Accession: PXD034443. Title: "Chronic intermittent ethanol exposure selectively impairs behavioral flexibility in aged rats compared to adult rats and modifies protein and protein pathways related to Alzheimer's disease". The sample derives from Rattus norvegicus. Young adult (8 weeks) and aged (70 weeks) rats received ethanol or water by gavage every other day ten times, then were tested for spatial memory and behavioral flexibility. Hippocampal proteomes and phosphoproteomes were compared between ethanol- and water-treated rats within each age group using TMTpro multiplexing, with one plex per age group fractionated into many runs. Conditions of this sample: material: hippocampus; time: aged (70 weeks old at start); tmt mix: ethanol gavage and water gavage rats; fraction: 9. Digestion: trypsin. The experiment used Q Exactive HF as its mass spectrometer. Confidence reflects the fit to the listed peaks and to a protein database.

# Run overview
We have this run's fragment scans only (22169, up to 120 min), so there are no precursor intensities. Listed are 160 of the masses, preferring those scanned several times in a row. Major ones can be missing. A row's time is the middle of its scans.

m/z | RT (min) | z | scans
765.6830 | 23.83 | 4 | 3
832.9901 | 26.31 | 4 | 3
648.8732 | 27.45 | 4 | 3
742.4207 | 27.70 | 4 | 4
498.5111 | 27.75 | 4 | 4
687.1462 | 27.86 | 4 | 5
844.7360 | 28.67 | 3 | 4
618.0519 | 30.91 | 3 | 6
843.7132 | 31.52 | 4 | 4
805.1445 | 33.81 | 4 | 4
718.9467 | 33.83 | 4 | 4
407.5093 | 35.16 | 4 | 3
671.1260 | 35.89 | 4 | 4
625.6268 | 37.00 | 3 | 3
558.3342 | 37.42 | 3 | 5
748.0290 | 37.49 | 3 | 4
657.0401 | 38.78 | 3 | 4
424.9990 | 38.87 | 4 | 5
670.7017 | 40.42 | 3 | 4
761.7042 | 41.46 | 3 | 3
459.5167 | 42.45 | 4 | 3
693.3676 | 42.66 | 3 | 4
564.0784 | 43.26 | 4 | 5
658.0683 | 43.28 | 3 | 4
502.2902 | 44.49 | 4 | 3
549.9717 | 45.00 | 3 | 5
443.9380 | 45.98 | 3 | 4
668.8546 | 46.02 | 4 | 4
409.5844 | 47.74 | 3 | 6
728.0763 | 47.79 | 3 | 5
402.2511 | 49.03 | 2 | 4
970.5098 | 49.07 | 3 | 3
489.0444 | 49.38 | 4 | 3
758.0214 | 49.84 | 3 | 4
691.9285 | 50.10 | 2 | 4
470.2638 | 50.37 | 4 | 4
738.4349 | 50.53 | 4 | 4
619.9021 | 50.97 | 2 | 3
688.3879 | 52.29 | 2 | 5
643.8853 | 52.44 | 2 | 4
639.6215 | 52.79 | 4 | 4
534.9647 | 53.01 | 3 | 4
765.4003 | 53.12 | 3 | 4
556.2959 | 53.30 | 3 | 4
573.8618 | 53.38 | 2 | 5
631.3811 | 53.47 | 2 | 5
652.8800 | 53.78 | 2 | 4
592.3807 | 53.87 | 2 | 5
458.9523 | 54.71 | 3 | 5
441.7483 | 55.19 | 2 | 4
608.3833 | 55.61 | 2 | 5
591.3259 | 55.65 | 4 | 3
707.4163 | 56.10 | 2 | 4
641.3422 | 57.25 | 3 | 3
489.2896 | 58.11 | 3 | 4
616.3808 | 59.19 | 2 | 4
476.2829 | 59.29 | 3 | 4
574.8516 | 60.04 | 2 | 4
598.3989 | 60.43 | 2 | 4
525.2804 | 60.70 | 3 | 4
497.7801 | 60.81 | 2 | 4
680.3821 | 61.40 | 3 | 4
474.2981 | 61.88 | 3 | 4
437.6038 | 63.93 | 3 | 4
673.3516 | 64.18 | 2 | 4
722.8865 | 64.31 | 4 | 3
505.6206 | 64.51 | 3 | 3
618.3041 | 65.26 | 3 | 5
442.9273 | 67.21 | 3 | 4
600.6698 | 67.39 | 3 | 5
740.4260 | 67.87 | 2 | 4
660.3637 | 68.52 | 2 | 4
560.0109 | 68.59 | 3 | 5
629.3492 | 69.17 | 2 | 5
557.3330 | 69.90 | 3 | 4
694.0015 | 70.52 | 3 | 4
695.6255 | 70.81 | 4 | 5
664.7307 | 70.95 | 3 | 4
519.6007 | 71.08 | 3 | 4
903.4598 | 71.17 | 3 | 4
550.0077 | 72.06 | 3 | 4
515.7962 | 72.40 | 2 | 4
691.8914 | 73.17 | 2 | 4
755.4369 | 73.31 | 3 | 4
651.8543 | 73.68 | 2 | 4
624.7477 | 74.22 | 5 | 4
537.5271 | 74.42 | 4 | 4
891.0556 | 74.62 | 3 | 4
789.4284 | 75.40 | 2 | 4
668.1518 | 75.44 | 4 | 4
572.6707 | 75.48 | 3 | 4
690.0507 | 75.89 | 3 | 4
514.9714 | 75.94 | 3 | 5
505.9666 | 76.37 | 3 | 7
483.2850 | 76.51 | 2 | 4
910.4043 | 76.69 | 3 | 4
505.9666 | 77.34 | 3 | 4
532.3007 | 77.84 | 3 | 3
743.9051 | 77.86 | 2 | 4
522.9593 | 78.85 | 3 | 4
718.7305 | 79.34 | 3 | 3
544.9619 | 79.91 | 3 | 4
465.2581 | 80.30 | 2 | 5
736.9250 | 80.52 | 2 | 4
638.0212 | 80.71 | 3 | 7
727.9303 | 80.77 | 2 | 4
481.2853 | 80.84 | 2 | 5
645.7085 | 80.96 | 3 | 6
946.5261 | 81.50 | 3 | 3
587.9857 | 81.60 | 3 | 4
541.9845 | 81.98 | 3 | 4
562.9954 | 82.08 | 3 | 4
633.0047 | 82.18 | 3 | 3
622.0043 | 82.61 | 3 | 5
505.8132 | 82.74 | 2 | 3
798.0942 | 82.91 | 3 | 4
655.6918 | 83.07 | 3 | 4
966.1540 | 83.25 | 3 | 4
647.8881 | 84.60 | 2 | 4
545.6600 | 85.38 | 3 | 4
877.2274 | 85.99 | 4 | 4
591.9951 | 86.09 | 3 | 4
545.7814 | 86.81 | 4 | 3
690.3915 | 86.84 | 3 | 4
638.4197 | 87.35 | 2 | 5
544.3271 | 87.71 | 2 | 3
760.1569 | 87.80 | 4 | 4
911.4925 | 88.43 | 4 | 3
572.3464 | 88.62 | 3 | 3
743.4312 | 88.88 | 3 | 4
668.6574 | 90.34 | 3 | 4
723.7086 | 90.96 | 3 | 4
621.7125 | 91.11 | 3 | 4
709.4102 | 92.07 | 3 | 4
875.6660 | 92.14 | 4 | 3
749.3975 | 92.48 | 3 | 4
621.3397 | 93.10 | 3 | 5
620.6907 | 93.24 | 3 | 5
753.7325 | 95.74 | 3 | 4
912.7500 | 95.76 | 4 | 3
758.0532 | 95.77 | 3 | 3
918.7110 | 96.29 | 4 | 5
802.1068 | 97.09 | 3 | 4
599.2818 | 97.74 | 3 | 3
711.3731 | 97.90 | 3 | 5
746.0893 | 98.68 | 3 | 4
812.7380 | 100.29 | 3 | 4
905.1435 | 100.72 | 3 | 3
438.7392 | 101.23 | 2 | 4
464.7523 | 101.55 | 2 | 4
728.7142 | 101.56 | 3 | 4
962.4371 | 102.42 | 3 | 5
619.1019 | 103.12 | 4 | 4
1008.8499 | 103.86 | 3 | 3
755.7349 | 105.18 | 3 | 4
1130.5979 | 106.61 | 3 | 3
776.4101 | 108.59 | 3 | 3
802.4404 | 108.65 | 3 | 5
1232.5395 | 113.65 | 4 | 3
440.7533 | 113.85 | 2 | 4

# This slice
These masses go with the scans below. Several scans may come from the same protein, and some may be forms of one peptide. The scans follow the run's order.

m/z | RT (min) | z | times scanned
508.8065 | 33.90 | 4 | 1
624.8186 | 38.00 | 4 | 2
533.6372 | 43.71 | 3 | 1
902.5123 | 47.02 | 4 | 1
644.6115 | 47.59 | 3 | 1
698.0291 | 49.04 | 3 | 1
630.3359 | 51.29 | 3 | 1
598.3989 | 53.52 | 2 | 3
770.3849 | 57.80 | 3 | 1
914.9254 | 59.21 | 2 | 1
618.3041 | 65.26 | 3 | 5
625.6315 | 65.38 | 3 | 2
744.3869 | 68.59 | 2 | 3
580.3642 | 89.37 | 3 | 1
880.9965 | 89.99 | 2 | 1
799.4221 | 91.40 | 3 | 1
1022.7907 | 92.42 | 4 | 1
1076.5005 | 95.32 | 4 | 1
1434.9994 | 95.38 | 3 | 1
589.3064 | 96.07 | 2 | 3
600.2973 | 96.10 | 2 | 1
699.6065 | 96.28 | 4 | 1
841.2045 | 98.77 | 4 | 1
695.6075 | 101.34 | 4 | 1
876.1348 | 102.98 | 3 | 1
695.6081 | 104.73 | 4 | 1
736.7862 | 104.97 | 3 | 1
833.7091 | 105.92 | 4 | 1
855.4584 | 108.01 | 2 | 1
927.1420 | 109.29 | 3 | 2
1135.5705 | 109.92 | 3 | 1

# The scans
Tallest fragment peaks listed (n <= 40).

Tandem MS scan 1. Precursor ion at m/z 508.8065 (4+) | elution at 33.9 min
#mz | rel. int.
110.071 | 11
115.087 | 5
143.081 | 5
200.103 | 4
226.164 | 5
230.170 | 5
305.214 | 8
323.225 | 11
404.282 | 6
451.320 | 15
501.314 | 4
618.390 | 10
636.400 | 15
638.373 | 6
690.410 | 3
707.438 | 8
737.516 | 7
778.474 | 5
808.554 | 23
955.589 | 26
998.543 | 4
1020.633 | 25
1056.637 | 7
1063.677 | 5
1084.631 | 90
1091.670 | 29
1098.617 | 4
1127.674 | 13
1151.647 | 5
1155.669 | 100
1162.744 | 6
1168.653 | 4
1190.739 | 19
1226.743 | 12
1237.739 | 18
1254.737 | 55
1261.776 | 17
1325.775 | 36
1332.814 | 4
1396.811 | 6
Match: (+304.21)-K(+304.21)AM(+15.99)EAVAAQGK(+304.21)
How sure: confident, 99%
From: Phosphoglycerate mutase 1 (Pgam1, P25113) (or a close relative)
Marked peaks: internal-AA-CO at 115.087; internal-AA at 143.081; internal-AQ at 200.103; y1++ at 226.164; cleaved tag at 305.214; y1+ at 451.320; y3-H2O+ at 618.390; y3+ at 636.400; y4-NH3+ at 690.410; y4+ at 707.438; b1+ at 737.516; y5+ at 778.474; b2+ at 808.554; b3+ at 955.589; b4-CH4SO+ at 1020.633; a4+ at 1056.637; b4+ at 1084.631; b5-CH4SO+ at 1091.670; a5+ at 1127.674; b5+ at 1155.669; b6-CH4SO+ at 1190.739; a6+ at 1226.743; b6+ at 1254.737; b7-CH4SO+ at 1261.776; b7+ at 1325.775; b8-CH4SO+ at 1332.814; b8+ at 1396.811

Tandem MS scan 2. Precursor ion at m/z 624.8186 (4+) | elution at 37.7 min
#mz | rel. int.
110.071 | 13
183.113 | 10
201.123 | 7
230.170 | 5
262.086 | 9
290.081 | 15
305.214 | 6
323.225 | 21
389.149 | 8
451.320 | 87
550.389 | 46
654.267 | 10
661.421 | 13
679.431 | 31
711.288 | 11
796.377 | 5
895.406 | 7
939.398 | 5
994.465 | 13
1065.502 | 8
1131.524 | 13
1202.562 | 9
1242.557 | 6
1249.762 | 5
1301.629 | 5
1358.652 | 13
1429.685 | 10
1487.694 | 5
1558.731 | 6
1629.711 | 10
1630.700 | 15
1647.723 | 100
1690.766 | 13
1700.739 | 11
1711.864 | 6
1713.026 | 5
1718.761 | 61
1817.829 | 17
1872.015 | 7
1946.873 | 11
Match: (+304.21)-C(+57.02)EVQHGIDDSSDAVEVK(+304.21)
How sure: probable, 90%
From: Brevican core protein (Bcan, A6J642)
Marked peaks: imm. H at 110.071; cleaved tag at 305.214; y1+ at 451.320; y2+ at 550.389; y3-H2O+ at 661.421; y3+ at 679.431; b12-H2O+ at 1629.711; b12-NH3+ at 1630.700; b12+ at 1647.723; a13+ at 1690.766; b13-H2O+ at 1700.739; b13+ at 1718.761; b14+ at 1817.829; b15+ at 1946.873

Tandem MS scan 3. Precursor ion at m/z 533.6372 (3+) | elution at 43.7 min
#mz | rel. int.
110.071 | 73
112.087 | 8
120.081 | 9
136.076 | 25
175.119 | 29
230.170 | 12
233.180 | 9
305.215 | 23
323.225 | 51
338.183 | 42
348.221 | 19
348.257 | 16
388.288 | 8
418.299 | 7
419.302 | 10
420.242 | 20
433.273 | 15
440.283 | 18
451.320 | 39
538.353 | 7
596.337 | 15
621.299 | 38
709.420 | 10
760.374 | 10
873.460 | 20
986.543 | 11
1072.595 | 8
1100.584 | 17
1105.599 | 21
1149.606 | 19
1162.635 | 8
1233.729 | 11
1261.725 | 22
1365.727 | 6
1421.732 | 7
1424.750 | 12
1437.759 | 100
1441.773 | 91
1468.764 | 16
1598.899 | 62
Match: (+304.21)-QYLLRPGEYR
How sure: confident, 99%
From: Gamma-crystallin E (Cryge, P02528) (or a close relative)
Marked peaks: imm. R-NH3 at 112.087; imm. Y at 136.076; y1+ at 175.119; cleaved tag at 305.215; y2+ at 338.183; b1+ at 433.273; b2+ at 596.337; y5+ at 621.299; b3+ at 709.420; y6-NH3+ at 760.374; y7-NH3+ at 873.460; y8-NH3+ at 986.543; y9-NH3+ at 1149.606; a8+ at 1233.729; b8+ at 1261.725; precursor+ at 1598.899

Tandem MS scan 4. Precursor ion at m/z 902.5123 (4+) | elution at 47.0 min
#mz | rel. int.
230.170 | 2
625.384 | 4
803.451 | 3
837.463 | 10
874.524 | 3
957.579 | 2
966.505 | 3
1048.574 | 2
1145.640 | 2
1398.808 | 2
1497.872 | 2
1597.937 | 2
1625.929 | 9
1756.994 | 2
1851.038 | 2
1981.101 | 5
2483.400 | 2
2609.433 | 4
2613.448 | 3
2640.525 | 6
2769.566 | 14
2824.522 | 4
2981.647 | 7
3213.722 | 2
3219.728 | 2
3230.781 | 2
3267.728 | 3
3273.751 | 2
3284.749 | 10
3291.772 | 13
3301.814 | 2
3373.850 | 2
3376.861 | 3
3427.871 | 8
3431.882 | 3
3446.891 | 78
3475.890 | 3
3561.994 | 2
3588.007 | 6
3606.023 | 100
Match: (+304.21)-ALSPQRPLTTQQPQSGTLK(+304.21)EPDSSK(+304.21)
How sure: probable, 90%
From: Synapsin-2 (Syn2, Q63537)
Marked peaks: y3+ at 625.384; y5+ at 837.463; b6+ at 957.579; y6+ at 966.505; b17++ at 1048.574; y7+ at 1398.808; b11+ at 1497.872; a12+ at 1597.937; b12+ at 1625.929; y11+ at 1756.994; b14+ at 1851.038

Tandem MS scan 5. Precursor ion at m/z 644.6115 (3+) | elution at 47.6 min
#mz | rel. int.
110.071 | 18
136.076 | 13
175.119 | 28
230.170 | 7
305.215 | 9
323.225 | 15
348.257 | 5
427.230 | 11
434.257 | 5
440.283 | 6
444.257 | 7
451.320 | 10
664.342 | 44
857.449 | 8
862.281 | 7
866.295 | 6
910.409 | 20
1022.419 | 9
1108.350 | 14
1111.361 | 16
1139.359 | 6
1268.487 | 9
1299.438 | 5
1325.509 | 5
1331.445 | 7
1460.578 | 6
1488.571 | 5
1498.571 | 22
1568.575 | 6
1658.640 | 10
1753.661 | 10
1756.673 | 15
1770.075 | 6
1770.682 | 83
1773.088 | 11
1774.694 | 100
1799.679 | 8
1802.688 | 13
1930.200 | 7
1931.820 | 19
Match: (+304.21)-EAC(+57.02)YGDMDGYP(+15.99)GVR with a sodium ion in place of a proton (+21.982 Da) (unlocalised)
How sure: unlikely, 30%
From: Brevican core protein (Bcan, A6J642), if the peptide is right
Marked peaks: imm. Y at 136.076; y1+ at 175.119; cleaved tag at 305.215; y4-NH3+ at 427.230; b1+ at 434.257; y4+ at 444.257; y6+ at 664.342; y8+ at 910.409; b6+ at 1022.419; b8+ at 1268.487; b9+ at 1325.509; a10+ at 1460.578; b10+ at 1488.571; y13+ at 1498.571; b12+ at 1658.640; precursor+ at 1931.820

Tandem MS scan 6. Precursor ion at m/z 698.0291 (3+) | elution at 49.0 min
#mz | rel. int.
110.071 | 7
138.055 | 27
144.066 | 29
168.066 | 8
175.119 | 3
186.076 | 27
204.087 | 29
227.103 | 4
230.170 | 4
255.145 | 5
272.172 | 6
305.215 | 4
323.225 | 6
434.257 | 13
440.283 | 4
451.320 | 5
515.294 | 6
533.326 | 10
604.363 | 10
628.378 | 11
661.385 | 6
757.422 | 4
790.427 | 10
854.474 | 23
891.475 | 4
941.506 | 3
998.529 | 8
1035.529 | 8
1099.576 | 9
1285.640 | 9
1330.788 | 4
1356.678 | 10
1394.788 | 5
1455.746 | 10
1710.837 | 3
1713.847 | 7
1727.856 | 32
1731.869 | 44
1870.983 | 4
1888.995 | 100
Match: (+304.21)-EVAGETGSPELSGVPR with O-linked sugar of composition HexNAc1 (+203.079 Da); the site is not settled
How sure: probable, 90%
From: Brevican core protein (Bcan, A6J642)
Marked peaks: ox HexNAc fragment at 138.055; ox HexNAc fragment at 144.066; ox HexNAc-2H2O at 168.066; y1+ at 175.119; ox HexNAc-H2O at 186.076; ox HexNAc at 204.087; internal-PE at 227.103; y2-NH3+ at 255.145; y2+ at 272.172; cleaved tag at 305.215; b1+ at 434.257; y5+ at 515.294; b2+ at 533.326; b3+ at 604.363; y6+ at 628.378; b4+ at 661.385; y7+ at 757.422; b5+ at 790.427; y8+ at 854.474; b6+ at 891.475; y9+ at 941.506; y10+ at 998.529; b8+ at 1035.529; y11+ at 1099.576; y13+ at 1285.640; y14+ at 1356.678; y15+ at 1455.746; Y0+ at 1888.995

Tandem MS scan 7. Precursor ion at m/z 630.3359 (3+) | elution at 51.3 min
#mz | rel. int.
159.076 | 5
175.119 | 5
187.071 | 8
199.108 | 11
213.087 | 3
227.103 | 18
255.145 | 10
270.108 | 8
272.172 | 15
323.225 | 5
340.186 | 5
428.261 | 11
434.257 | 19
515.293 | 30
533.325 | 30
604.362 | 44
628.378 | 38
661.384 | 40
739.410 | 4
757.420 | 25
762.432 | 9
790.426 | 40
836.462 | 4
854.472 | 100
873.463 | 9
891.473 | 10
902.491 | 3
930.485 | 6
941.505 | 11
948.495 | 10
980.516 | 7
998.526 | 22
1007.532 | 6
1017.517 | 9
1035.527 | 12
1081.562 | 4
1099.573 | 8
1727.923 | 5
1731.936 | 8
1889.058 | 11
Match: (+304.21)-EVAGETGSPELSGVPR
How sure: confident, 99%
From: Brevican core protein (Bcan, A6J642)
Marked peaks: internal-TG at 159.076; y1+ at 175.119; internal-GE at 187.071; internal-PE-CO at 199.108; internal-PE at 227.103; y2-NH3+ at 255.145; y2+ at 272.172; internal-PEL at 340.186; y4+ at 428.261; b1+ at 434.257; y5+ at 515.293; b2+ at 533.325; b3+ at 604.362; y6+ at 628.378; b4+ at 661.384; y7-H2O+ at 739.410; y7+ at 757.420; a5+ at 762.432; b5+ at 790.426; y8-H2O+ at 836.462; y8+ at 854.472; b6-H2O+ at 873.463; b6+ at 891.473; b7-H2O+ at 930.485; y9+ at 941.505; b7+ at 948.495; y10-H2O+ at 980.516; y10+ at 998.526; a8+ at 1007.532; b8-H2O+ at 1017.517; b8+ at 1035.527; y11-H2O+ at 1081.562; y11+ at 1099.573

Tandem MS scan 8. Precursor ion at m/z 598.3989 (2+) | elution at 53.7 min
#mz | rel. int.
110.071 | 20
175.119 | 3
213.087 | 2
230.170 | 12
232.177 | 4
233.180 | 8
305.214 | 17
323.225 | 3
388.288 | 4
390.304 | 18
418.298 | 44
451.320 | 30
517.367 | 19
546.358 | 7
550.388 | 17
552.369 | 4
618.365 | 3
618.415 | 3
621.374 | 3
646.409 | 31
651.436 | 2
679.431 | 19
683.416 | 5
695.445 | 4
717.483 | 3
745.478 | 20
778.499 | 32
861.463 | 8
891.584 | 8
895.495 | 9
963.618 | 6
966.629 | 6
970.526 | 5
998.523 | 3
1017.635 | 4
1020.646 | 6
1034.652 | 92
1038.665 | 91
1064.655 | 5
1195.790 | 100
Match: no peptide assigned

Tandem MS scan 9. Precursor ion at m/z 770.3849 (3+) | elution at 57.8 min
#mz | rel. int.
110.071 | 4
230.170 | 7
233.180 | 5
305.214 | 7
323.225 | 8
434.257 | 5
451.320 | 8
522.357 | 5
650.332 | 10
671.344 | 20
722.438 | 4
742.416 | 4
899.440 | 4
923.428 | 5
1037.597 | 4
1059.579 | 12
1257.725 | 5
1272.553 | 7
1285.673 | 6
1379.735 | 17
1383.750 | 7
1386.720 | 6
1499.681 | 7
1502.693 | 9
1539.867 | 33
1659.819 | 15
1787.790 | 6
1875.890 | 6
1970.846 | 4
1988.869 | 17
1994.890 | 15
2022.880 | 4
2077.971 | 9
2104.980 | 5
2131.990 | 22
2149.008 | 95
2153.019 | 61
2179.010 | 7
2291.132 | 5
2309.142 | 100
Match: (+304.21)-ETDGSETPEPFAAEAK(+304.21) with a sodium ion in place of a proton (+21.982 Da); the site is not settled
How sure: probable, 90%
From: Staphylococcal nuclease domain-containing protein 1 (Snd1, Q66X93)
Marked peaks: cleaved tag at 305.214; b1+ at 434.257; y1+ at 451.320; y2+ at 522.357; b3+ at 650.332; y4+ at 722.438; b6+ at 923.428; y7+ at 1037.597; b9+ at 1272.553; y9+ at 1285.673; y10+ at 1386.720; y13+ at 1659.819; b14+ at 1787.790; y15+ at 1875.890; precursor+ at 2309.142

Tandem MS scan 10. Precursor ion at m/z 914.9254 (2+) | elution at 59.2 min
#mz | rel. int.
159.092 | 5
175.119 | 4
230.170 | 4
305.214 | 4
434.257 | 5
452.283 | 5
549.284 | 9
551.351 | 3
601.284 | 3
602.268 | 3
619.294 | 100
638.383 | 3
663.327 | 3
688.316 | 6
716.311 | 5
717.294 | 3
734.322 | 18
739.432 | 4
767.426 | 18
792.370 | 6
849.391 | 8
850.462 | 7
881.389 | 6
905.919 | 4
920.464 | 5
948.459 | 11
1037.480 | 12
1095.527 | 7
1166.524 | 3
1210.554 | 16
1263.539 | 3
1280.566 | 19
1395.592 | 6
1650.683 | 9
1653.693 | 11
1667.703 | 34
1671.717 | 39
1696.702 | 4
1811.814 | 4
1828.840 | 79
Match: (+304.21)-EDNEGVFN(+0.98)GSWGGR
How sure: confident, 99%
From: Alpha-aminoadipic semialdehyde dehydrogenase (Aldh7a1, Q64057)
Marked peaks: imm. W at 159.092; y1+ at 175.119; cleaved tag at 305.214; b1+ at 434.257; b2+ at 549.284; y6-H2O+ at 601.284; y6-NH3+ at 602.268; y6+ at 619.294; b3+ at 663.327; y7-H2O+ at 716.311; y7-NH3+ at 717.294; y7+ at 734.322; b4+ at 792.370; b5+ at 849.391; y8+ at 881.389; precursor-H2O++ at 905.919; a6+ at 920.464; b6+ at 948.459; y10+ at 1037.480; b7+ at 1095.527; y11+ at 1166.524; b8+ at 1210.554; y12-NH3+ at 1263.539; y12+ at 1280.566; y13+ at 1395.592; precursor+ at 1828.840

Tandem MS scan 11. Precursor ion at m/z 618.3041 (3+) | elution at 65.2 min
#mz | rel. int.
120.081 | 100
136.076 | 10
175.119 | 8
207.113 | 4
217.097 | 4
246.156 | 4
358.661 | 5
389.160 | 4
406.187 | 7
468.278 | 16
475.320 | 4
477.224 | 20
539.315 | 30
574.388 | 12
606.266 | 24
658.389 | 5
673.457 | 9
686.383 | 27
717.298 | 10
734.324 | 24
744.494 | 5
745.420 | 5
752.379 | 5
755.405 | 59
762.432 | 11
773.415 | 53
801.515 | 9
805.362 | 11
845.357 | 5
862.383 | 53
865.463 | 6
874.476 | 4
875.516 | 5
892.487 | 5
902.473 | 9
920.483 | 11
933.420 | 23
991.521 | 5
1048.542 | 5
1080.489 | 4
Match: (+304.21)-YAFSFAGAQEAC(+57.02)AR
How sure: confident, 99%
From: Brevican core protein (Bcan, A6J642)
Marked peaks: imm. F at 120.081; imm. Y at 136.076; y1+ at 175.119; y2+ at 246.156; y6-H2O++ at 358.661; y3-NH3+ at 389.160; y3+ at 406.187; b1+ at 468.278; y4+ at 477.224; b2+ at 539.315; y5+ at 606.266; a3+ at 658.389; b3+ at 686.383; y6-NH3+ at 717.298; y6+ at 734.324; a4+ at 745.420; b4-H2O+ at 755.405; b4+ at 773.415; y7+ at 805.362; y8-NH3+ at 845.357; y8+ at 862.383; a5+ at 892.487; b5-H2O+ at 902.473; b5+ at 920.483; y9+ at 933.420; b6+ at 991.521; b7+ at 1048.542; y10+ at 1080.489

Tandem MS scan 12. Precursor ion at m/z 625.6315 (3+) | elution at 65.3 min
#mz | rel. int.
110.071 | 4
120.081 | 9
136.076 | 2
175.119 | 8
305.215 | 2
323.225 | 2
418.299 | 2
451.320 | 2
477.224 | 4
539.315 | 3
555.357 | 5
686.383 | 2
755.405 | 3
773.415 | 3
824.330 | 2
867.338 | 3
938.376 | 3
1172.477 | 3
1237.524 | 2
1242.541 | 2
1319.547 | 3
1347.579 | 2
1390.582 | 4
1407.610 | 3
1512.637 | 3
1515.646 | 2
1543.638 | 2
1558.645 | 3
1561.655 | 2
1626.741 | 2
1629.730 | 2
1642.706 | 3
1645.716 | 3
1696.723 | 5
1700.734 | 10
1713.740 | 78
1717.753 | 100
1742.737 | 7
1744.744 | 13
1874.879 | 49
Relative to scan 11, the neutral mass is about 21.98 Da heavier. Shared peaks include scan 11's b2+, b3+, b4+, y1+ and y4+.
Match: (+304.21)-YAFSFAGAQEAC(+57.02)AR + a sodium ion in place of a proton (+21.982 Da) (site open)
How sure: probable, 90%
From: Brevican core protein (Bcan, A6J642)
Marked peaks: imm. F at 120.081; imm. Y at 136.076; y1+ at 175.119; cleaved tag at 305.215; y4+ at 477.224; b2+ at 539.315; b3+ at 686.383; b4-H2O+ at 755.405; b4+ at 773.415; y8-NH3+ at 867.338; y9-NH3+ at 938.376; y11-NH3+ at 1172.477; y12-NH3+ at 1319.547; y13-NH3+ at 1390.582; y13+ at 1407.610; b12+ at 1629.730; precursor+ at 1874.879

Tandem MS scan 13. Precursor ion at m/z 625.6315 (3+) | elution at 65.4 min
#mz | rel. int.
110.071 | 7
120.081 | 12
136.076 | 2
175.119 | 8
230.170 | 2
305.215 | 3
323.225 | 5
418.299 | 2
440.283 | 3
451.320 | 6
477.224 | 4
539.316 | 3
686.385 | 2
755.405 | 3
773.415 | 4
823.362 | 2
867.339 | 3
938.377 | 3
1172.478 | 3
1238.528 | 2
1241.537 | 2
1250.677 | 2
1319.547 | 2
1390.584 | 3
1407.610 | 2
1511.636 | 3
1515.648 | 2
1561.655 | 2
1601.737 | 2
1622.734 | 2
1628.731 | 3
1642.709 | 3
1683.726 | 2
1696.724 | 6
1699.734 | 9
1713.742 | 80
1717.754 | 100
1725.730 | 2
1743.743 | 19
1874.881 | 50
Match: (+304.21)-YAFSFAGAQEAC(+57.02)AR and a sodium ion in place of a proton (+21.982 Da), position not fixed by the fragments
How sure: possible, 40%
From: Brevican core protein (Bcan, A6J642), if the peptide is right
Marked peaks: imm. F at 120.081; imm. Y at 136.076; y1+ at 175.119; cleaved tag at 305.215; a1+ at 440.283; y4+ at 477.224; b2+ at 539.316; b3+ at 686.385; b4-H2O+ at 755.405; b4+ at 773.415; y8-NH3+ at 867.339; y9-NH3+ at 938.377; y11-NH3+ at 1172.478; y12-NH3+ at 1319.547; y13-NH3+ at 1390.584; y13+ at 1407.610; precursor+ at 1874.881

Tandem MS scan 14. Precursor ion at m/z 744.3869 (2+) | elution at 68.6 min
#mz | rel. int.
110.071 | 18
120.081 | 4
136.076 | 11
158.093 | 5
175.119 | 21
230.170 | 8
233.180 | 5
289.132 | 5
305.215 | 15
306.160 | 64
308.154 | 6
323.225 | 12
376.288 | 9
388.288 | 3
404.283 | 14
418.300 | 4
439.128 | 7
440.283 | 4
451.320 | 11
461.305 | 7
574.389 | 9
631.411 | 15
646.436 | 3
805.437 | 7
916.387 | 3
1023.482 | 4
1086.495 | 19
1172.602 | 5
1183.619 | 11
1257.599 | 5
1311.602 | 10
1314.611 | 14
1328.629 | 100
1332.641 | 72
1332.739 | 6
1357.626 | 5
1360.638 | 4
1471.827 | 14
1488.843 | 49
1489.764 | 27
Match: (+304.21)-VGLGIC(+57.02)YDMR
How sure: confident, 99%
From: Omega-amidase NIT2 (Nit2, Q497B0)
Marked peaks: imm. Y at 136.076; y1-NH3+ at 158.093; y1+ at 175.119; y2-NH3+ at 289.132; cleaved tag at 305.215; y2+ at 306.160; a1+ at 376.288; b1+ at 404.283; internal-C(+57.02)YD at 439.128; b2+ at 461.305; b3+ at 574.389; b4+ at 631.411

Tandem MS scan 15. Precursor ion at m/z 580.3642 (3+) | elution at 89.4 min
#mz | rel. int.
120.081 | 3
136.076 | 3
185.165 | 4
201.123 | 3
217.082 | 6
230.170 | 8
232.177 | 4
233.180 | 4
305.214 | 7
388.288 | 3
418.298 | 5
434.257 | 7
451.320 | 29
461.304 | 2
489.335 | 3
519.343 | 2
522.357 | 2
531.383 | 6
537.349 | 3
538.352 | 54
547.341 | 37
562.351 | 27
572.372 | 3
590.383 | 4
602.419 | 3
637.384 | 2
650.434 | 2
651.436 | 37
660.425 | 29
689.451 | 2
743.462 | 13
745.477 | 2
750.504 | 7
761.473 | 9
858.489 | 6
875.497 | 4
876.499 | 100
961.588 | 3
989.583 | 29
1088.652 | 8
Match: (+304.21)-Q(+0.98)LITDLVISK(+304.21)
How sure: confident, 99%
From: Synapsin-2 (Syn2, Q63537)
Marked peaks: internal-IS at 201.123; internal-TD at 217.082; cleaved tag at 305.214; b1+ at 434.257; y1+ at 451.320; a2+ at 519.343; y2+ at 538.352; b2+ at 547.341; y3+ at 651.436; b3+ at 660.425; b4-H2O+ at 743.462; y4+ at 750.504; b4+ at 761.473; b5-H2O+ at 858.489; b5+ at 876.499; y6-NH3+ at 961.588; b6+ at 989.583; b7+ at 1088.652

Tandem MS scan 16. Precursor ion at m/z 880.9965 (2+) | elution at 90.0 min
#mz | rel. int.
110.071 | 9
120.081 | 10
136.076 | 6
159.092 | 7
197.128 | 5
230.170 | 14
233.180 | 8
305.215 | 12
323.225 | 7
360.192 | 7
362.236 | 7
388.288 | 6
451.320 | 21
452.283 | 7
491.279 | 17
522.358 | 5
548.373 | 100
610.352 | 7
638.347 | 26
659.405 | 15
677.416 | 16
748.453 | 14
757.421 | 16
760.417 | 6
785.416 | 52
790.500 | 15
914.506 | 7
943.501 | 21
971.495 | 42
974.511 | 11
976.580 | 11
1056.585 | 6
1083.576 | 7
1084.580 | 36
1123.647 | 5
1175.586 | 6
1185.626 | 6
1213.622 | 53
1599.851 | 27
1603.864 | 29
Match: (+304.21)-GEFFWLEPK(+304.21)
How sure: confident, 99%
From: Large neutral amino acids transporter small subunit 2 (Slc7a8, Q9WVR6)
Marked peaks: imm. F at 120.081; imm. W at 159.092; cleaved tag at 305.215; b1+ at 362.236; y1+ at 451.320; b2+ at 491.279; y2+ at 548.373; a3+ at 610.352; b3+ at 638.347; y3-H2O+ at 659.405; y3+ at 677.416; a4+ at 757.421; b4+ at 785.416; y4+ at 790.500; a5+ at 943.501; b5+ at 971.495; y5+ at 976.580; a6+ at 1056.585; b6+ at 1084.580; y6+ at 1123.647; a7+ at 1185.626; b7+ at 1213.622

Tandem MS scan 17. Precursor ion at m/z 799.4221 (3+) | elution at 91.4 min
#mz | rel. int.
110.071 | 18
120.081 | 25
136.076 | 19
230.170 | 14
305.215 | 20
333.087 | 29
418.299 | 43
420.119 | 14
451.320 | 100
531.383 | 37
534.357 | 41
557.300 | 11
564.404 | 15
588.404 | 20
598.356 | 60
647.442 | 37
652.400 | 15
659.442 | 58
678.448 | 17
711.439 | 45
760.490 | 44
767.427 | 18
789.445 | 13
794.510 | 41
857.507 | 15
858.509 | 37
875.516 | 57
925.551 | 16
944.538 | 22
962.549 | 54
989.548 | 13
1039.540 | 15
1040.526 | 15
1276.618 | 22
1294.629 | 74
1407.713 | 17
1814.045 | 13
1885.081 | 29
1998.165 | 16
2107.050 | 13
Match: (+304.21)-IIGATDSC(+57.02)GDLMFLM(+15.99)K(+304.21)
How sure: confident, 99%
From: Cbx5 protein (Cbx5, B2RYU7)
Marked peaks: imm. F at 120.081; cleaved tag at 305.215; internal-C(+57.02)GD at 333.087; b1+ at 418.299; internal-DSC(+57.02)G at 420.119; y1+ at 451.320; b2+ at 531.383; y2-CH4SO+ at 534.357; b3+ at 588.404; y2+ at 598.356; y3-CH4SO+ at 647.442; b4+ at 659.442; y3+ at 711.439; b5+ at 760.490; y4-CH4SO+ at 794.510; b6-H2O+ at 857.507; y4+ at 858.509; b6+ at 875.516; y5-CH4SO+ at 925.551; b7-H2O+ at 944.538; b7+ at 962.549; y5+ at 989.548; b10-H2O+ at 1276.618; b10+ at 1294.629; b11+ at 1407.713

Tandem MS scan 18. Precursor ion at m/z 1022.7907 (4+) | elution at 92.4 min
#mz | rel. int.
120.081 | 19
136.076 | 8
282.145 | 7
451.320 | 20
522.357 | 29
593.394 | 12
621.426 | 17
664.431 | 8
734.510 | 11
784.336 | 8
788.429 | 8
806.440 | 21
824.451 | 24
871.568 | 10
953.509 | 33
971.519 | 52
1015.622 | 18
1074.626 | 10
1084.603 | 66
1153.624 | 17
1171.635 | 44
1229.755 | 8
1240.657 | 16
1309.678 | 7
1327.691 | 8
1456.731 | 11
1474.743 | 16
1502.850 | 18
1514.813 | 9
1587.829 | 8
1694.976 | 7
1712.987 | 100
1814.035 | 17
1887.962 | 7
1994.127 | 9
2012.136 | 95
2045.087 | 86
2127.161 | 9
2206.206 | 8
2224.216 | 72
Match: (+304.21)-IMTSSFLSSSEIYNPDPTTPLGSETLGSHLVAK(+304.21)
How sure: confident, 99%
From: Reticulon-3 (Rtn3, Q6RJR6)
Marked peaks: imm. F at 120.081; imm. Y at 136.076; y1+ at 451.320; y2+ at 522.357; y3+ at 621.426; y4+ at 734.510; b5-H2O+ at 806.440; b5+ at 824.451; y5+ at 871.568; b6-H2O+ at 953.509; b6+ at 971.519; y7+ at 1015.622; b7+ at 1084.603; b8-H2O+ at 1153.624; b8+ at 1171.635; y9+ at 1229.755; b9-H2O+ at 1240.657; b10-H2O+ at 1327.691; b11-H2O+ at 1456.731; b11+ at 1474.743; y12+ at 1502.850; b12+ at 1587.829; y14-H2O+ at 1694.976; y14+ at 1712.987; y15+ at 1814.035; y17-H2O+ at 1994.127; y17+ at 2012.136; y18+ at 2127.161; y19-H2O+ at 2206.206; y19+ at 2224.216

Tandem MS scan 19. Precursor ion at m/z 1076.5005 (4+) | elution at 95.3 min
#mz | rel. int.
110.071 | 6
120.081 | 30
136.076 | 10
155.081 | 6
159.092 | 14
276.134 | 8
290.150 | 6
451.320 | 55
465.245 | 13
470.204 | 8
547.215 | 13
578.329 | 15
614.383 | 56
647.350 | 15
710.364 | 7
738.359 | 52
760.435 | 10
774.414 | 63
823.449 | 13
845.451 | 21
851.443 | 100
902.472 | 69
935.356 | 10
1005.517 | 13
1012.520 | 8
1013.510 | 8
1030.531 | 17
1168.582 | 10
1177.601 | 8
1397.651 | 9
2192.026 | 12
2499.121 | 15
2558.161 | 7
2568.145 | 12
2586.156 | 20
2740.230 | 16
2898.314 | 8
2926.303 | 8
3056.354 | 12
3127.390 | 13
Match: (+304.21)-C(+57.02)LC(+57.02)LPGYGGDLC(+57.02)DVGLHFC(+57.02)SPGWEAFQGAC(+57.02)YK(+304.21)
How sure: confident, 99%
From: Brevican core protein (Bcan, A6J642)
Marked peaks: imm. H at 110.071; imm. F at 120.081; imm. Y at 136.076; internal-PG at 155.081; imm. W at 159.092; internal-FQ at 276.134; y1+ at 451.320; b1+ at 465.245; internal-PGWE at 470.204; internal-PGYGGD at 547.215; b2+ at 578.329; y2+ at 614.383; a3+ at 710.364; b3+ at 738.359; y3+ at 774.414; a4+ at 823.449; y4+ at 845.451; b4+ at 851.443; y5+ at 902.472; b6+ at 1005.517; y6-NH3+ at 1013.510; y6+ at 1030.531; b7+ at 1168.582; y7+ at 1177.601; b10+ at 1397.651; b17+ at 2192.026; b19+ at 2499.121; a20+ at 2558.161; b20-H2O+ at 2568.145; b20+ at 2586.156; b22+ at 2740.230; a23+ at 2898.314; b23+ at 2926.303

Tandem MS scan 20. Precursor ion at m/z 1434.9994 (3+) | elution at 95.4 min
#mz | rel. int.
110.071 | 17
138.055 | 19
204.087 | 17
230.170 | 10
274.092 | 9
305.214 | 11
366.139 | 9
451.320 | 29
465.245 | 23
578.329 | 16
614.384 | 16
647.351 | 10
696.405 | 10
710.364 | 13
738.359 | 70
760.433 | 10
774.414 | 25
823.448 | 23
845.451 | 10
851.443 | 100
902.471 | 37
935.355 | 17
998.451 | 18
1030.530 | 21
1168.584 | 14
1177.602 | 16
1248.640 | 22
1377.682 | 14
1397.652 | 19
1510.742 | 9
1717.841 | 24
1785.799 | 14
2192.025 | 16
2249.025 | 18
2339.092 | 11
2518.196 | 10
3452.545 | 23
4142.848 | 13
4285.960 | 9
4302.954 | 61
Same neutral mass as scan 19, at another charge and at about the same time. The peaks in common include that scan's b17+, y1+, y2+, y3+, y4+, y5+, y6+ and y7+.
Match: (+304.21)-C(+57.02)LC(+57.02)LPGYGGDLC(+57.02)DVGLHFC(+57.02)SPGWEAFQGAC(+57.02)YK(+304.21)
How sure: confident, 99%
From: Brevican core protein (Bcan, A6J642)
Marked peaks: imm. H at 110.071; cleaved tag at 305.214; y1+ at 451.320; b1+ at 465.245; b2+ at 578.329; y2+ at 614.384; a3+ at 710.364; b3+ at 738.359; y3+ at 774.414; a4+ at 823.448; y4+ at 845.451; b4+ at 851.443; y5+ at 902.471; y6+ at 1030.530; b7+ at 1168.584; y7+ at 1177.602; y8+ at 1248.640; y9+ at 1377.682; b10+ at 1397.652; b11+ at 1510.742; y12+ at 1717.841; b13+ at 1785.799; b17+ at 2192.025; y16+ at 2249.025; b18+ at 2339.092; y19+ at 2518.196; y28+ at 3452.545

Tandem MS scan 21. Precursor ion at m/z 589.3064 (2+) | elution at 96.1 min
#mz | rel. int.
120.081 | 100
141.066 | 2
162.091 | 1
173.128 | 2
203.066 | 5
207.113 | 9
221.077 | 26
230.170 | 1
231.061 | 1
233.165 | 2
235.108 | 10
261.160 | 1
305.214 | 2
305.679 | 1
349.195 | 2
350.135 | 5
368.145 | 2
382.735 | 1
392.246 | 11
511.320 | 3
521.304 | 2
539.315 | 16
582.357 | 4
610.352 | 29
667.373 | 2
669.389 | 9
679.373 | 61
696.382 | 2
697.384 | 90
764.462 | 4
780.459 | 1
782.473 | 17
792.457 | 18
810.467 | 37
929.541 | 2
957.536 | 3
Match: (+304.21)-SFASLFSD
How sure: confident, 99%
From: Synapsin-2 (Syn2, Q63537) (or a close relative)
Marked peaks: imm. F at 120.081; y2-H2O+ at 203.066; internal-FS-CO at 207.113; y2+ at 221.077; internal-LF-CO at 233.165; internal-FS at 235.108; internal-LF at 261.160; cleaved tag at 305.214; y3-H2O+ at 350.135; y3+ at 368.145; b1+ at 392.246; a2+ at 511.320; b2-H2O+ at 521.304; b2+ at 539.315; a3+ at 582.357; b3+ at 610.352; a4+ at 669.389; b4-H2O+ at 679.373; b4+ at 697.384; a5+ at 782.473; b5-H2O+ at 792.457; b5+ at 810.467; a6+ at 929.541; b6+ at 957.536

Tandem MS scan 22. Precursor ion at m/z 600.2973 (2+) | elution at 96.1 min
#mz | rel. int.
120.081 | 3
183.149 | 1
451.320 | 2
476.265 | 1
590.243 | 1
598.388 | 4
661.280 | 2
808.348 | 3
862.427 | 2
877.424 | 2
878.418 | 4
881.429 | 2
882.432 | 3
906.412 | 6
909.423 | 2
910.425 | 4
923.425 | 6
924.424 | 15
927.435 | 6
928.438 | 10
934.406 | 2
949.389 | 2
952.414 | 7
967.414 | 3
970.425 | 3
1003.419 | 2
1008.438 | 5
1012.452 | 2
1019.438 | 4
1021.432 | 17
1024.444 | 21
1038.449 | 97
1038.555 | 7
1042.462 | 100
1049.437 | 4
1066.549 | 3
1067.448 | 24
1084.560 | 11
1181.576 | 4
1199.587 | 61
Match: (+304.21)-SFASLFSD + a sodium ion in place of a proton (+21.982 Da) (site open)
How sure: possible, 40%
From: Synapsin-2 (Syn2, Q63537) (or a close relative), if the peptide is right
Marked peaks: imm. F at 120.081; y5+ at 590.243; y6+ at 661.280; y7+ at 808.348; precursor+ at 1199.587

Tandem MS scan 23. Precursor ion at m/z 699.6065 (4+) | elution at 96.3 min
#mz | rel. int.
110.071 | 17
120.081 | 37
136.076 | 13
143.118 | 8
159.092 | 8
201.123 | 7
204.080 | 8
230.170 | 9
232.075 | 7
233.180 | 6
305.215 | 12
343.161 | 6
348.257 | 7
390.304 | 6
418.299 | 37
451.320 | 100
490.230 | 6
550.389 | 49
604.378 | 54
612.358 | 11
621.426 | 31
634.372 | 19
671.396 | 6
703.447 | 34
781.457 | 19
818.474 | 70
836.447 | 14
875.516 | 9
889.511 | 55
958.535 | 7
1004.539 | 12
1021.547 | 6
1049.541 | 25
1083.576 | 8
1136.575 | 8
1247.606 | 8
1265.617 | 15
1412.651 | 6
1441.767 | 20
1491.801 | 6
Match: (+304.21)-LWVDAC(+57.02)SEM(+15.99)FGGLDIC(+57.02)AVK(+304.21)
How sure: confident, 99%
From: Synapsin-2 (Syn2, Q63537)
Marked peaks: imm. F at 120.081; imm. W at 159.092; internal-AC(+57.02)-CO at 204.080; internal-AC(+57.02) at 232.075; cleaved tag at 305.215; internal-GGLD at 343.161; a1+ at 390.304; b1+ at 418.299; y1+ at 451.320; y2+ at 550.389; b2+ at 604.378; y3+ at 621.426; b3+ at 703.447; y4+ at 781.457; b4+ at 818.474; b5+ at 889.511; a6+ at 1021.547; b6+ at 1049.541; b7+ at 1136.575; b8-H2O+ at 1247.606; b8+ at 1265.617; b9+ at 1412.651

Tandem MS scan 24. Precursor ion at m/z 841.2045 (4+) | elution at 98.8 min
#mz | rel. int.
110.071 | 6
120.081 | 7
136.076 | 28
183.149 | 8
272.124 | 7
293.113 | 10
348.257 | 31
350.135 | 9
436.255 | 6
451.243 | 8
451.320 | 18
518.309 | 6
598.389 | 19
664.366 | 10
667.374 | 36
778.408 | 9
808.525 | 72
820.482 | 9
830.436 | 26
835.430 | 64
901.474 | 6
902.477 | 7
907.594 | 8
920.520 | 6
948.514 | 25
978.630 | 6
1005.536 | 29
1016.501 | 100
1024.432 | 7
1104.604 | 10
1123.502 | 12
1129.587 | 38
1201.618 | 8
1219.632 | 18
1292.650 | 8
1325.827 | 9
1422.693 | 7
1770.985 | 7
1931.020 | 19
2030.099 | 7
Match: (+304.21)-MIDNGIGVDLVC(+57.02)MGEQPLHAVPLFK(+304.21)
How sure: confident, 99%
From: GATOR1 complex protein DEPDC5 (Depdc5, A0A8I5YBC5)
Marked peaks: imm. H at 110.071; imm. F at 120.081; internal-GVD at 272.124; b1+ at 436.255; y1+ at 451.320; internal-PLHAV at 518.309; y2+ at 598.389; b3+ at 664.366; b4+ at 778.408; y4+ at 808.525; y12++ at 820.482; b5+ at 835.430; y5+ at 907.594; a6+ at 920.520; b6+ at 948.514; y6+ at 978.630; b7+ at 1005.536; b8+ at 1104.604; b9-H2O+ at 1201.618; b9+ at 1219.632; y9+ at 1325.827; y13+ at 1770.985; y14+ at 1931.020; y15+ at 2030.099

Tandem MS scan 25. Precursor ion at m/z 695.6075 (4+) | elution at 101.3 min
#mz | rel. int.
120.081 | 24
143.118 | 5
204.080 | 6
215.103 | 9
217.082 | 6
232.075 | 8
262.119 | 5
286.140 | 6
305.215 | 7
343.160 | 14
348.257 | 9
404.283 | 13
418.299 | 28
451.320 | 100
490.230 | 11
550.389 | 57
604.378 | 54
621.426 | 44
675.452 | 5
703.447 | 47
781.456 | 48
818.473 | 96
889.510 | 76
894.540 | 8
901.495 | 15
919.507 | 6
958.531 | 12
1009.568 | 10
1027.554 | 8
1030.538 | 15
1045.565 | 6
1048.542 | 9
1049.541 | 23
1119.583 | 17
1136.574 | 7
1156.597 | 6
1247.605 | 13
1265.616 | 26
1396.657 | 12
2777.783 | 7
Relative to scan 23, this peptide measures about 16.00 Da lighter. Recurring here: scan 23's b5+, b6+, b7+, b8+, y1+, y2+, y3+ and y4+. Shifted by that mass: scan 23's b9+ to 1396.657.
Match: (+304.21)-LWVDAC(+57.02)SEMFGGLDIC(+57.02)AVK(+304.21)
How sure: confident, 99%
From: Synapsin-2 (Syn2, Q63537)
Marked peaks: imm. F at 120.081; internal-AC(+57.02)-CO at 204.080; internal-VD at 215.103; internal-SE at 217.082; internal-AC(+57.02) at 232.075; internal-FGG at 262.119; internal-VDA at 286.140; cleaved tag at 305.215; internal-GGLD at 343.160; b1+ at 418.299; y1+ at 451.320; y2+ at 550.389; b2+ at 604.378; y3+ at 621.426; a3+ at 675.452; b3+ at 703.447; y4+ at 781.456; b4+ at 818.473; b5+ at 889.510; y5+ at 894.540; y6+ at 1009.568; b6+ at 1049.541; b7+ at 1136.574; b8-H2O+ at 1247.605; b8+ at 1265.616; b9+ at 1396.657

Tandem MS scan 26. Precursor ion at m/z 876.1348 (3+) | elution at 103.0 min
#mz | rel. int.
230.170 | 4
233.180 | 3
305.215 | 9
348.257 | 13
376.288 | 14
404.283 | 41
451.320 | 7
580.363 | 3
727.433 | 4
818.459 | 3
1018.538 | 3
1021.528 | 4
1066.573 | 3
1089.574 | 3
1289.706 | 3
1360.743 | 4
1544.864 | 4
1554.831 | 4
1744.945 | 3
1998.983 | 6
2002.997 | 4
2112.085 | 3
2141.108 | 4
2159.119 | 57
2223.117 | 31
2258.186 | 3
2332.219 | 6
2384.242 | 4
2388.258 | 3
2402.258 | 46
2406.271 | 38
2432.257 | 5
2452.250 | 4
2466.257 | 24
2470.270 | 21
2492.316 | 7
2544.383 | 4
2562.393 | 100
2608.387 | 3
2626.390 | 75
Match: no confident match

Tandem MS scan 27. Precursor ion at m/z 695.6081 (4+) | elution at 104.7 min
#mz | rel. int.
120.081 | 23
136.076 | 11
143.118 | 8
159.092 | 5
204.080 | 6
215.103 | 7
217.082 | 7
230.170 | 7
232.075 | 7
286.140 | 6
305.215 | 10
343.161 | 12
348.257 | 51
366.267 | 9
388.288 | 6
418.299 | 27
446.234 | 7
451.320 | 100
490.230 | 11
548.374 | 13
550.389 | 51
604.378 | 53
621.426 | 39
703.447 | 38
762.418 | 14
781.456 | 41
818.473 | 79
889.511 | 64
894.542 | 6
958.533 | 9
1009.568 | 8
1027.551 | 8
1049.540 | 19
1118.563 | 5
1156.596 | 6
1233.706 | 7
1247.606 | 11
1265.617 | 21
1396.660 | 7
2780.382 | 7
The same precursor as scan 25, but 3 min later. Shared peaks include scan 25's b8+, b9+, y1+, y2+, y3+, y4+, y5+ and y6+.
Match: (+304.21)-LWVDAC(+57.02)SEMFGGLDIC(+57.02)AVK(+304.21)
How sure: confident, 99%
From: Synapsin-2 (Syn2, Q63537)
Marked peaks: imm. F at 120.081; imm. W at 159.092; internal-AC(+57.02)-CO at 204.080; internal-VD at 215.103; internal-SE at 217.082; internal-AC(+57.02) at 232.075; internal-VDA at 286.140; cleaved tag at 305.215; internal-GGLD at 343.161; b1+ at 418.299; y1+ at 451.320; y2+ at 550.389; b2+ at 604.378; y3+ at 621.426; b3+ at 703.447; y4+ at 781.456; b4+ at 818.473; b5+ at 889.511; y5+ at 894.542; y6+ at 1009.568; b6+ at 1049.540; b7-H2O+ at 1118.563; b8-H2O+ at 1247.606; b8+ at 1265.617; b9+ at 1396.660

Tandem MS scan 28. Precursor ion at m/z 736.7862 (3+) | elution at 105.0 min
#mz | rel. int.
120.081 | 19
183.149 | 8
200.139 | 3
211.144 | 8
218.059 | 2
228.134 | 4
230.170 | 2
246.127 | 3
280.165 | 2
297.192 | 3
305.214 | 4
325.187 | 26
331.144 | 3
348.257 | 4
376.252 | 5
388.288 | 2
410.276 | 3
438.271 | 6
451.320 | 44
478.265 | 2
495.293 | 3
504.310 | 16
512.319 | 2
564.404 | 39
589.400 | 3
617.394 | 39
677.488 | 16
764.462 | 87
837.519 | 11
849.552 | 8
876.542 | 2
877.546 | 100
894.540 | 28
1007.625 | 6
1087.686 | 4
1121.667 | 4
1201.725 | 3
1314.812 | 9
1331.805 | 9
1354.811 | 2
Match: (+304.21)-AQLFIPLNLGC(+57.02)LLK(+304.21)
How sure: confident, 99%
From: GATOR1 complex protein DEPDC5 (Depdc5, A0A8I5YBC5)
Marked peaks: imm. F at 120.081; internal-IP-CO at 183.149; internal-LN-CO at 200.139; internal-IP at 211.144; internal-GC(+57.02) at 218.059; internal-LN at 228.134; cleaved tag at 305.214; internal-PLN at 325.187; internal-LGC(+57.02) at 331.144; a1+ at 348.257; b1+ at 376.252; internal-IPLN at 438.271; y1+ at 451.320; internal-PLNLG at 495.293; b2+ at 504.310; y2+ at 564.404; a3+ at 589.400; b3+ at 617.394; y3+ at 677.488; b4+ at 764.462; y4+ at 837.519; a5+ at 849.552; b5+ at 877.546; y5+ at 894.540; y6+ at 1007.625; b7+ at 1087.686; y7+ at 1121.667; b8+ at 1201.725; b9+ at 1314.812; y9+ at 1331.805; b10-NH3+ at 1354.811

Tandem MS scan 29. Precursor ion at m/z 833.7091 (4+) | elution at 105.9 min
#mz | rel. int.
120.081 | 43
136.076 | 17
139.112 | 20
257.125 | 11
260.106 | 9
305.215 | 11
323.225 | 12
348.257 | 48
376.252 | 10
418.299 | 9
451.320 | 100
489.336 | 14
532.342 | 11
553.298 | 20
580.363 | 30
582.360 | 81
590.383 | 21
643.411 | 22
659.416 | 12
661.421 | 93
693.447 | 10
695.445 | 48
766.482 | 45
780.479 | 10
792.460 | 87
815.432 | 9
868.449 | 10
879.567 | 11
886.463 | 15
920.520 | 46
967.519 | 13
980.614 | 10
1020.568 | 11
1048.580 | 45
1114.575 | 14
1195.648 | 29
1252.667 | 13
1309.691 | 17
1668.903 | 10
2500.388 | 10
Match: (+304.21)-AITAMQQFGGLETTGILDEATLALMK(+304.21)
How sure: confident, 99%
From: Matrix metallopeptidase 17 (Mmp17, D3ZXJ0)
Marked peaks: imm. F at 120.081; internal-QQ at 257.125; internal-MQ at 260.106; cleaved tag at 305.215; a1+ at 348.257; b1+ at 376.252; y1+ at 451.320; b2+ at 489.336; y2+ at 582.360; b3+ at 590.383; b4-H2O+ at 643.411; b4+ at 661.421; y3+ at 695.445; y4+ at 766.482; b5+ at 792.460; y5+ at 879.567; b6+ at 920.520; y6+ at 980.614; b7+ at 1048.580; b8+ at 1195.648; b9+ at 1252.667; b10+ at 1309.691

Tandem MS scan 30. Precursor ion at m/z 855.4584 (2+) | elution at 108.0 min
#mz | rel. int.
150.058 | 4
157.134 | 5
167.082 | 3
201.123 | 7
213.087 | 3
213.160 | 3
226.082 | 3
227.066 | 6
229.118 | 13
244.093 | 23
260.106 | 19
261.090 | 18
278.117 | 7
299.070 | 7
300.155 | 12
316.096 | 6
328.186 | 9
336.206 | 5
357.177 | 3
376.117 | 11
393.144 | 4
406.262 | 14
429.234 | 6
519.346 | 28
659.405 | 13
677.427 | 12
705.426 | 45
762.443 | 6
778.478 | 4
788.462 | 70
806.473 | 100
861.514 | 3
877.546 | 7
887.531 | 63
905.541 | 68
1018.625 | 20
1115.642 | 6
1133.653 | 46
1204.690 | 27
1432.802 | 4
Match: (+304.21)-TLWTVLDAIDQM
How sure: confident, 99%
From: Phosphoglycerate mutase 1 (Pgam1, P25113)
Marked peaks: y1+ at 150.058; internal-TV at 201.123; internal-VL at 213.160; internal-LD at 229.118; internal-DQ at 244.093; y2-H2O+ at 260.106; y2-NH3+ at 261.090; y2+ at 278.117; internal-LDA at 300.155; internal-VLD at 328.186; internal-IDQ at 357.177; y3-NH3+ at 376.117; y3+ at 393.144; b1+ at 406.262; internal-TVLD at 429.234; b2+ at 519.346; a3+ at 677.427; b3+ at 705.426; a4+ at 778.478; b4-H2O+ at 788.462; b4+ at 806.473; a5+ at 877.546; b5-H2O+ at 887.531; b5+ at 905.541; b6+ at 1018.625; b7-H2O+ at 1115.642; b7+ at 1133.653; b8+ at 1204.690; b10+ at 1432.802

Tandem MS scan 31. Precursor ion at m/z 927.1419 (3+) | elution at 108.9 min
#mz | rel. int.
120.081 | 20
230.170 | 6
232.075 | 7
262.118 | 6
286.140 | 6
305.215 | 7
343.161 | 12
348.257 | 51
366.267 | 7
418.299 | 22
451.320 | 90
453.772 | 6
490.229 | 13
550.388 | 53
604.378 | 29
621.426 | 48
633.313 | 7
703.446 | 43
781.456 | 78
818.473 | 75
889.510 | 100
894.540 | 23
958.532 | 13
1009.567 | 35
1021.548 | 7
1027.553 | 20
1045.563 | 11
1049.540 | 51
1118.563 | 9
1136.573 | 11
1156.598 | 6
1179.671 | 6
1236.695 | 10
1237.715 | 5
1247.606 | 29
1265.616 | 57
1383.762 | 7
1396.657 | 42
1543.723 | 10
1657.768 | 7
The same neutral mass as scan 27, in a different charge state, but 4 min later. Shared peaks include scan 27's b8+, b9+, y1+, y2+, y3+, y4+, y5+ and y6+.
Match: (+304.21)-LWVDAC(+57.02)SEMFGGLDIC(+57.02)AVK(+304.21)
How sure: confident, 99%
From: Synapsin-2 (Syn2, Q63537)
Marked peaks: imm. F at 120.081; internal-AC(+57.02) at 232.075; internal-FGG at 262.118; internal-VDA at 286.140; cleaved tag at 305.215; internal-GGLD at 343.161; b1+ at 418.299; y1+ at 451.320; y2+ at 550.388; b2+ at 604.378; y3+ at 621.426; b3+ at 703.446; y4+ at 781.456; b4+ at 818.473; b5+ at 889.510; y5+ at 894.540; y6+ at 1009.567; a6+ at 1021.548; b6+ at 1049.540; b7-H2O+ at 1118.563; b7+ at 1136.573; y8+ at 1179.671; y9+ at 1236.695; b8-H2O+ at 1247.606; b8+ at 1265.616; y10+ at 1383.762; b9+ at 1396.657; b10+ at 1543.723; b12+ at 1657.768

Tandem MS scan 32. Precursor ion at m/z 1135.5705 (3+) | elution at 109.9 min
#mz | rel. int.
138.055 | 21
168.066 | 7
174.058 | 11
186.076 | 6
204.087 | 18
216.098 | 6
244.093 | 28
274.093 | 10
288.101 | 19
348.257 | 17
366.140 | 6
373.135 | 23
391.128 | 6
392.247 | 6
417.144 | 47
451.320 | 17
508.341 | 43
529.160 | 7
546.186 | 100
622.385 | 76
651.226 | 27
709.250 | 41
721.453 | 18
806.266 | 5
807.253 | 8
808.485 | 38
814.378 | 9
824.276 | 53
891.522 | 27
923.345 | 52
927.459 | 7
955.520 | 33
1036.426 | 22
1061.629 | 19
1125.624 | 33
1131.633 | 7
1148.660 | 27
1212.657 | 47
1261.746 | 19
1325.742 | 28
Match: (+42.01)-MNEEYDVIVLGTGLTEC(+57.02)ILSGIM(+15.99)SVNGK(+304.21)
How sure: confident, 99%
From: Rab GDP dissociation inhibitor beta (Gdi2, P50399)
Marked peaks: b1+ at 174.058; internal-GTG at 216.098; internal-NE at 244.093; b2+ at 288.101; internal-NEE at 373.135; internal-TEC(+57.02) at 391.128; b3+ at 417.144; y1+ at 451.320; y2+ at 508.341; b4-NH3+ at 529.160; b4+ at 546.186; y3+ at 622.385; b5+ at 709.250; y4+ at 721.453; b6-H2O+ at 806.266; b6-NH3+ at 807.253; y5+ at 808.485; b6+ at 824.276; y6-CH4SO+ at 891.522; b7+ at 923.345; y6+ at 955.520; b8+ at 1036.426; y8-CH4SO+ at 1061.629; y8+ at 1125.624; y9-CH4SO+ at 1148.660; y9+ at 1212.657; y10-CH4SO+ at 1261.746; y10+ at 1325.742

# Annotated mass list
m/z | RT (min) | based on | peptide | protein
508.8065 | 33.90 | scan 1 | (+304.21)-K(+304.21)AM(+15.99)EAVAAQGK(+304.21) | Pgam1 (or a close relative)
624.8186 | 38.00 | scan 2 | (+304.21)-C(+57.02)EVQHGIDDSSDAVEVK(+304.21) | Bcan
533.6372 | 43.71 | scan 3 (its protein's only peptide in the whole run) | (+304.21)-QYLLRPGEYR | Cryge (or a close relative) (rests on one peptide)
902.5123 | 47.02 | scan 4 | (+304.21)-ALSPQRPLTTQQPQSGTLK(+304.21)EPDSSK(+304.21) | Syn2
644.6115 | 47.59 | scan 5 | (+304.21)-EAC(+57.02)YGDMDGYP(+15.99)GVR + a sodium ion in place of a proton (+21.982 Da) (site open) (only a guess) | Bcan, if the peptide is right
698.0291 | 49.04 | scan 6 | (+304.21)-EVAGETGSPELSGVPR and O-linked sugar of composition HexNAc1 (+203.079 Da), position not fixed by the fragments | Bcan
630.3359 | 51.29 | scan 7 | (+304.21)-EVAGETGSPELSGVPR | Bcan
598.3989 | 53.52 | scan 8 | no label | -
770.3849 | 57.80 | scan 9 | (+304.21)-ETDGSETPEPFAAEAK(+304.21) and a sodium ion in place of a proton (+21.982 Da), position not fixed by the fragments | Snd1
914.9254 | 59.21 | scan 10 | (+304.21)-EDNEGVFN(+0.98)GSWGGR | Aldh7a1
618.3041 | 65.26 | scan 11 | (+304.21)-YAFSFAGAQEAC(+57.02)AR | Bcan
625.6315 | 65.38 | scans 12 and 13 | (+304.21)-YAFSFAGAQEAC(+57.02)AR + a sodium ion in place of a proton (+21.982 Da) (site open) | Bcan
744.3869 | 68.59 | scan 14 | (+304.21)-VGLGIC(+57.02)YDMR | Nit2
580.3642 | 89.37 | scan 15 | (+304.21)-Q(+0.98)LITDLVISK(+304.21) | Syn2
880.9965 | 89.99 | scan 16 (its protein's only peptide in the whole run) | (+304.21)-GEFFWLEPK(+304.21) | Slc7a8 (rests on one peptide)
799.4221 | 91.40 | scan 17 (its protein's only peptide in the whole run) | (+304.21)-IIGATDSC(+57.02)GDLMFLM(+15.99)K(+304.21) | Cbx5 (rests on one peptide)
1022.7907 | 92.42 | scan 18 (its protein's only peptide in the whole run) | (+304.21)-IMTSSFLSSSEIYNPDPTTPLGSETLGSHLVAK(+304.21) | Rtn3 (rests on one peptide)
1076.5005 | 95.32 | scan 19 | (+304.21)-C(+57.02)LC(+57.02)LPGYGGDLC(+57.02)DVGLHFC(+57.02)SPGWEAFQGAC(+57.02)YK(+304.21) | Bcan
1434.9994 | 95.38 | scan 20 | (+304.21)-C(+57.02)LC(+57.02)LPGYGGDLC(+57.02)DVGLHFC(+57.02)SPGWEAFQGAC(+57.02)YK(+304.21) | Bcan
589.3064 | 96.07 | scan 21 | (+304.21)-SFASLFSD | Syn2 (or a close relative)
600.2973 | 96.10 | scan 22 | (+304.21)-SFASLFSD, carrying a sodium ion in place of a proton (+21.982 Da) at an undetermined site (only a guess) | Syn2 (or a close relative), if the peptide is right
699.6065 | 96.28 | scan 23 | (+304.21)-LWVDAC(+57.02)SEM(+15.99)FGGLDIC(+57.02)AVK(+304.21) | Syn2
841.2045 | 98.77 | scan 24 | (+304.21)-MIDNGIGVDLVC(+57.02)MGEQPLHAVPLFK(+304.21) | Depdc5
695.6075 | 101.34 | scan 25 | (+304.21)-LWVDAC(+57.02)SEMFGGLDIC(+57.02)AVK(+304.21) | Syn2
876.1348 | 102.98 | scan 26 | no label | -
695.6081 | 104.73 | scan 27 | (+304.21)-LWVDAC(+57.02)SEMFGGLDIC(+57.02)AVK(+304.21) | Syn2
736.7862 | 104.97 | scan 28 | (+304.21)-AQLFIPLNLGC(+57.02)LLK(+304.21) | Depdc5
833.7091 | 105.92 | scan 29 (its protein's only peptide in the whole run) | (+304.21)-AITAMQQFGGLETTGILDEATLALMK(+304.21) | Mmp17 (rests on one peptide)
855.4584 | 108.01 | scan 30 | (+304.21)-TLWTVLDAIDQM | Pgam1
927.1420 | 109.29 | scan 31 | (+304.21)-LWVDAC(+57.02)SEMFGGLDIC(+57.02)AVK(+304.21) | Syn2
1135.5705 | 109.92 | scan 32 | (+42.01)-MNEEYDVIVLGTGLTEC(+57.02)ILSGIM(+15.99)SVNGK(+304.21) | Gdi2

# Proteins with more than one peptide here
- Scans 1 and 30: 2 peptides of Phosphoglycerate mutase 1 (Pgam1, P25113). These scans cover residues 66-77 and 241-251 of its 254 residues. 1 of the peptides could also come from a close relative.
- Scans 2, 6, 7, 11, 12, 19 and 20: 4 peptides of Brevican core protein (Bcan, A6J642). These scans cover residues 136-152, 167-180, 539-554 and 646-677 of its 883 residues. Scans 5 and 13 may belong here too.
- Scans 4, 15, 21, 23, 25, 27 and 31: 4 peptides of Synapsin-2 (Syn2, Q63537). These scans cover residues 356-374, 405-414, 424-448 and 579-586 of its 586 residues. 1 of the peptides could also come from a close relative. Scan 22 may belong here too.
- Scans 24 and 28: 2 peptides of GATOR1 complex protein DEPDC5 (Depdc5, A0A8I5YBC5). These scans cover residues 357-381 and 1434-1447 of its 1600 residues.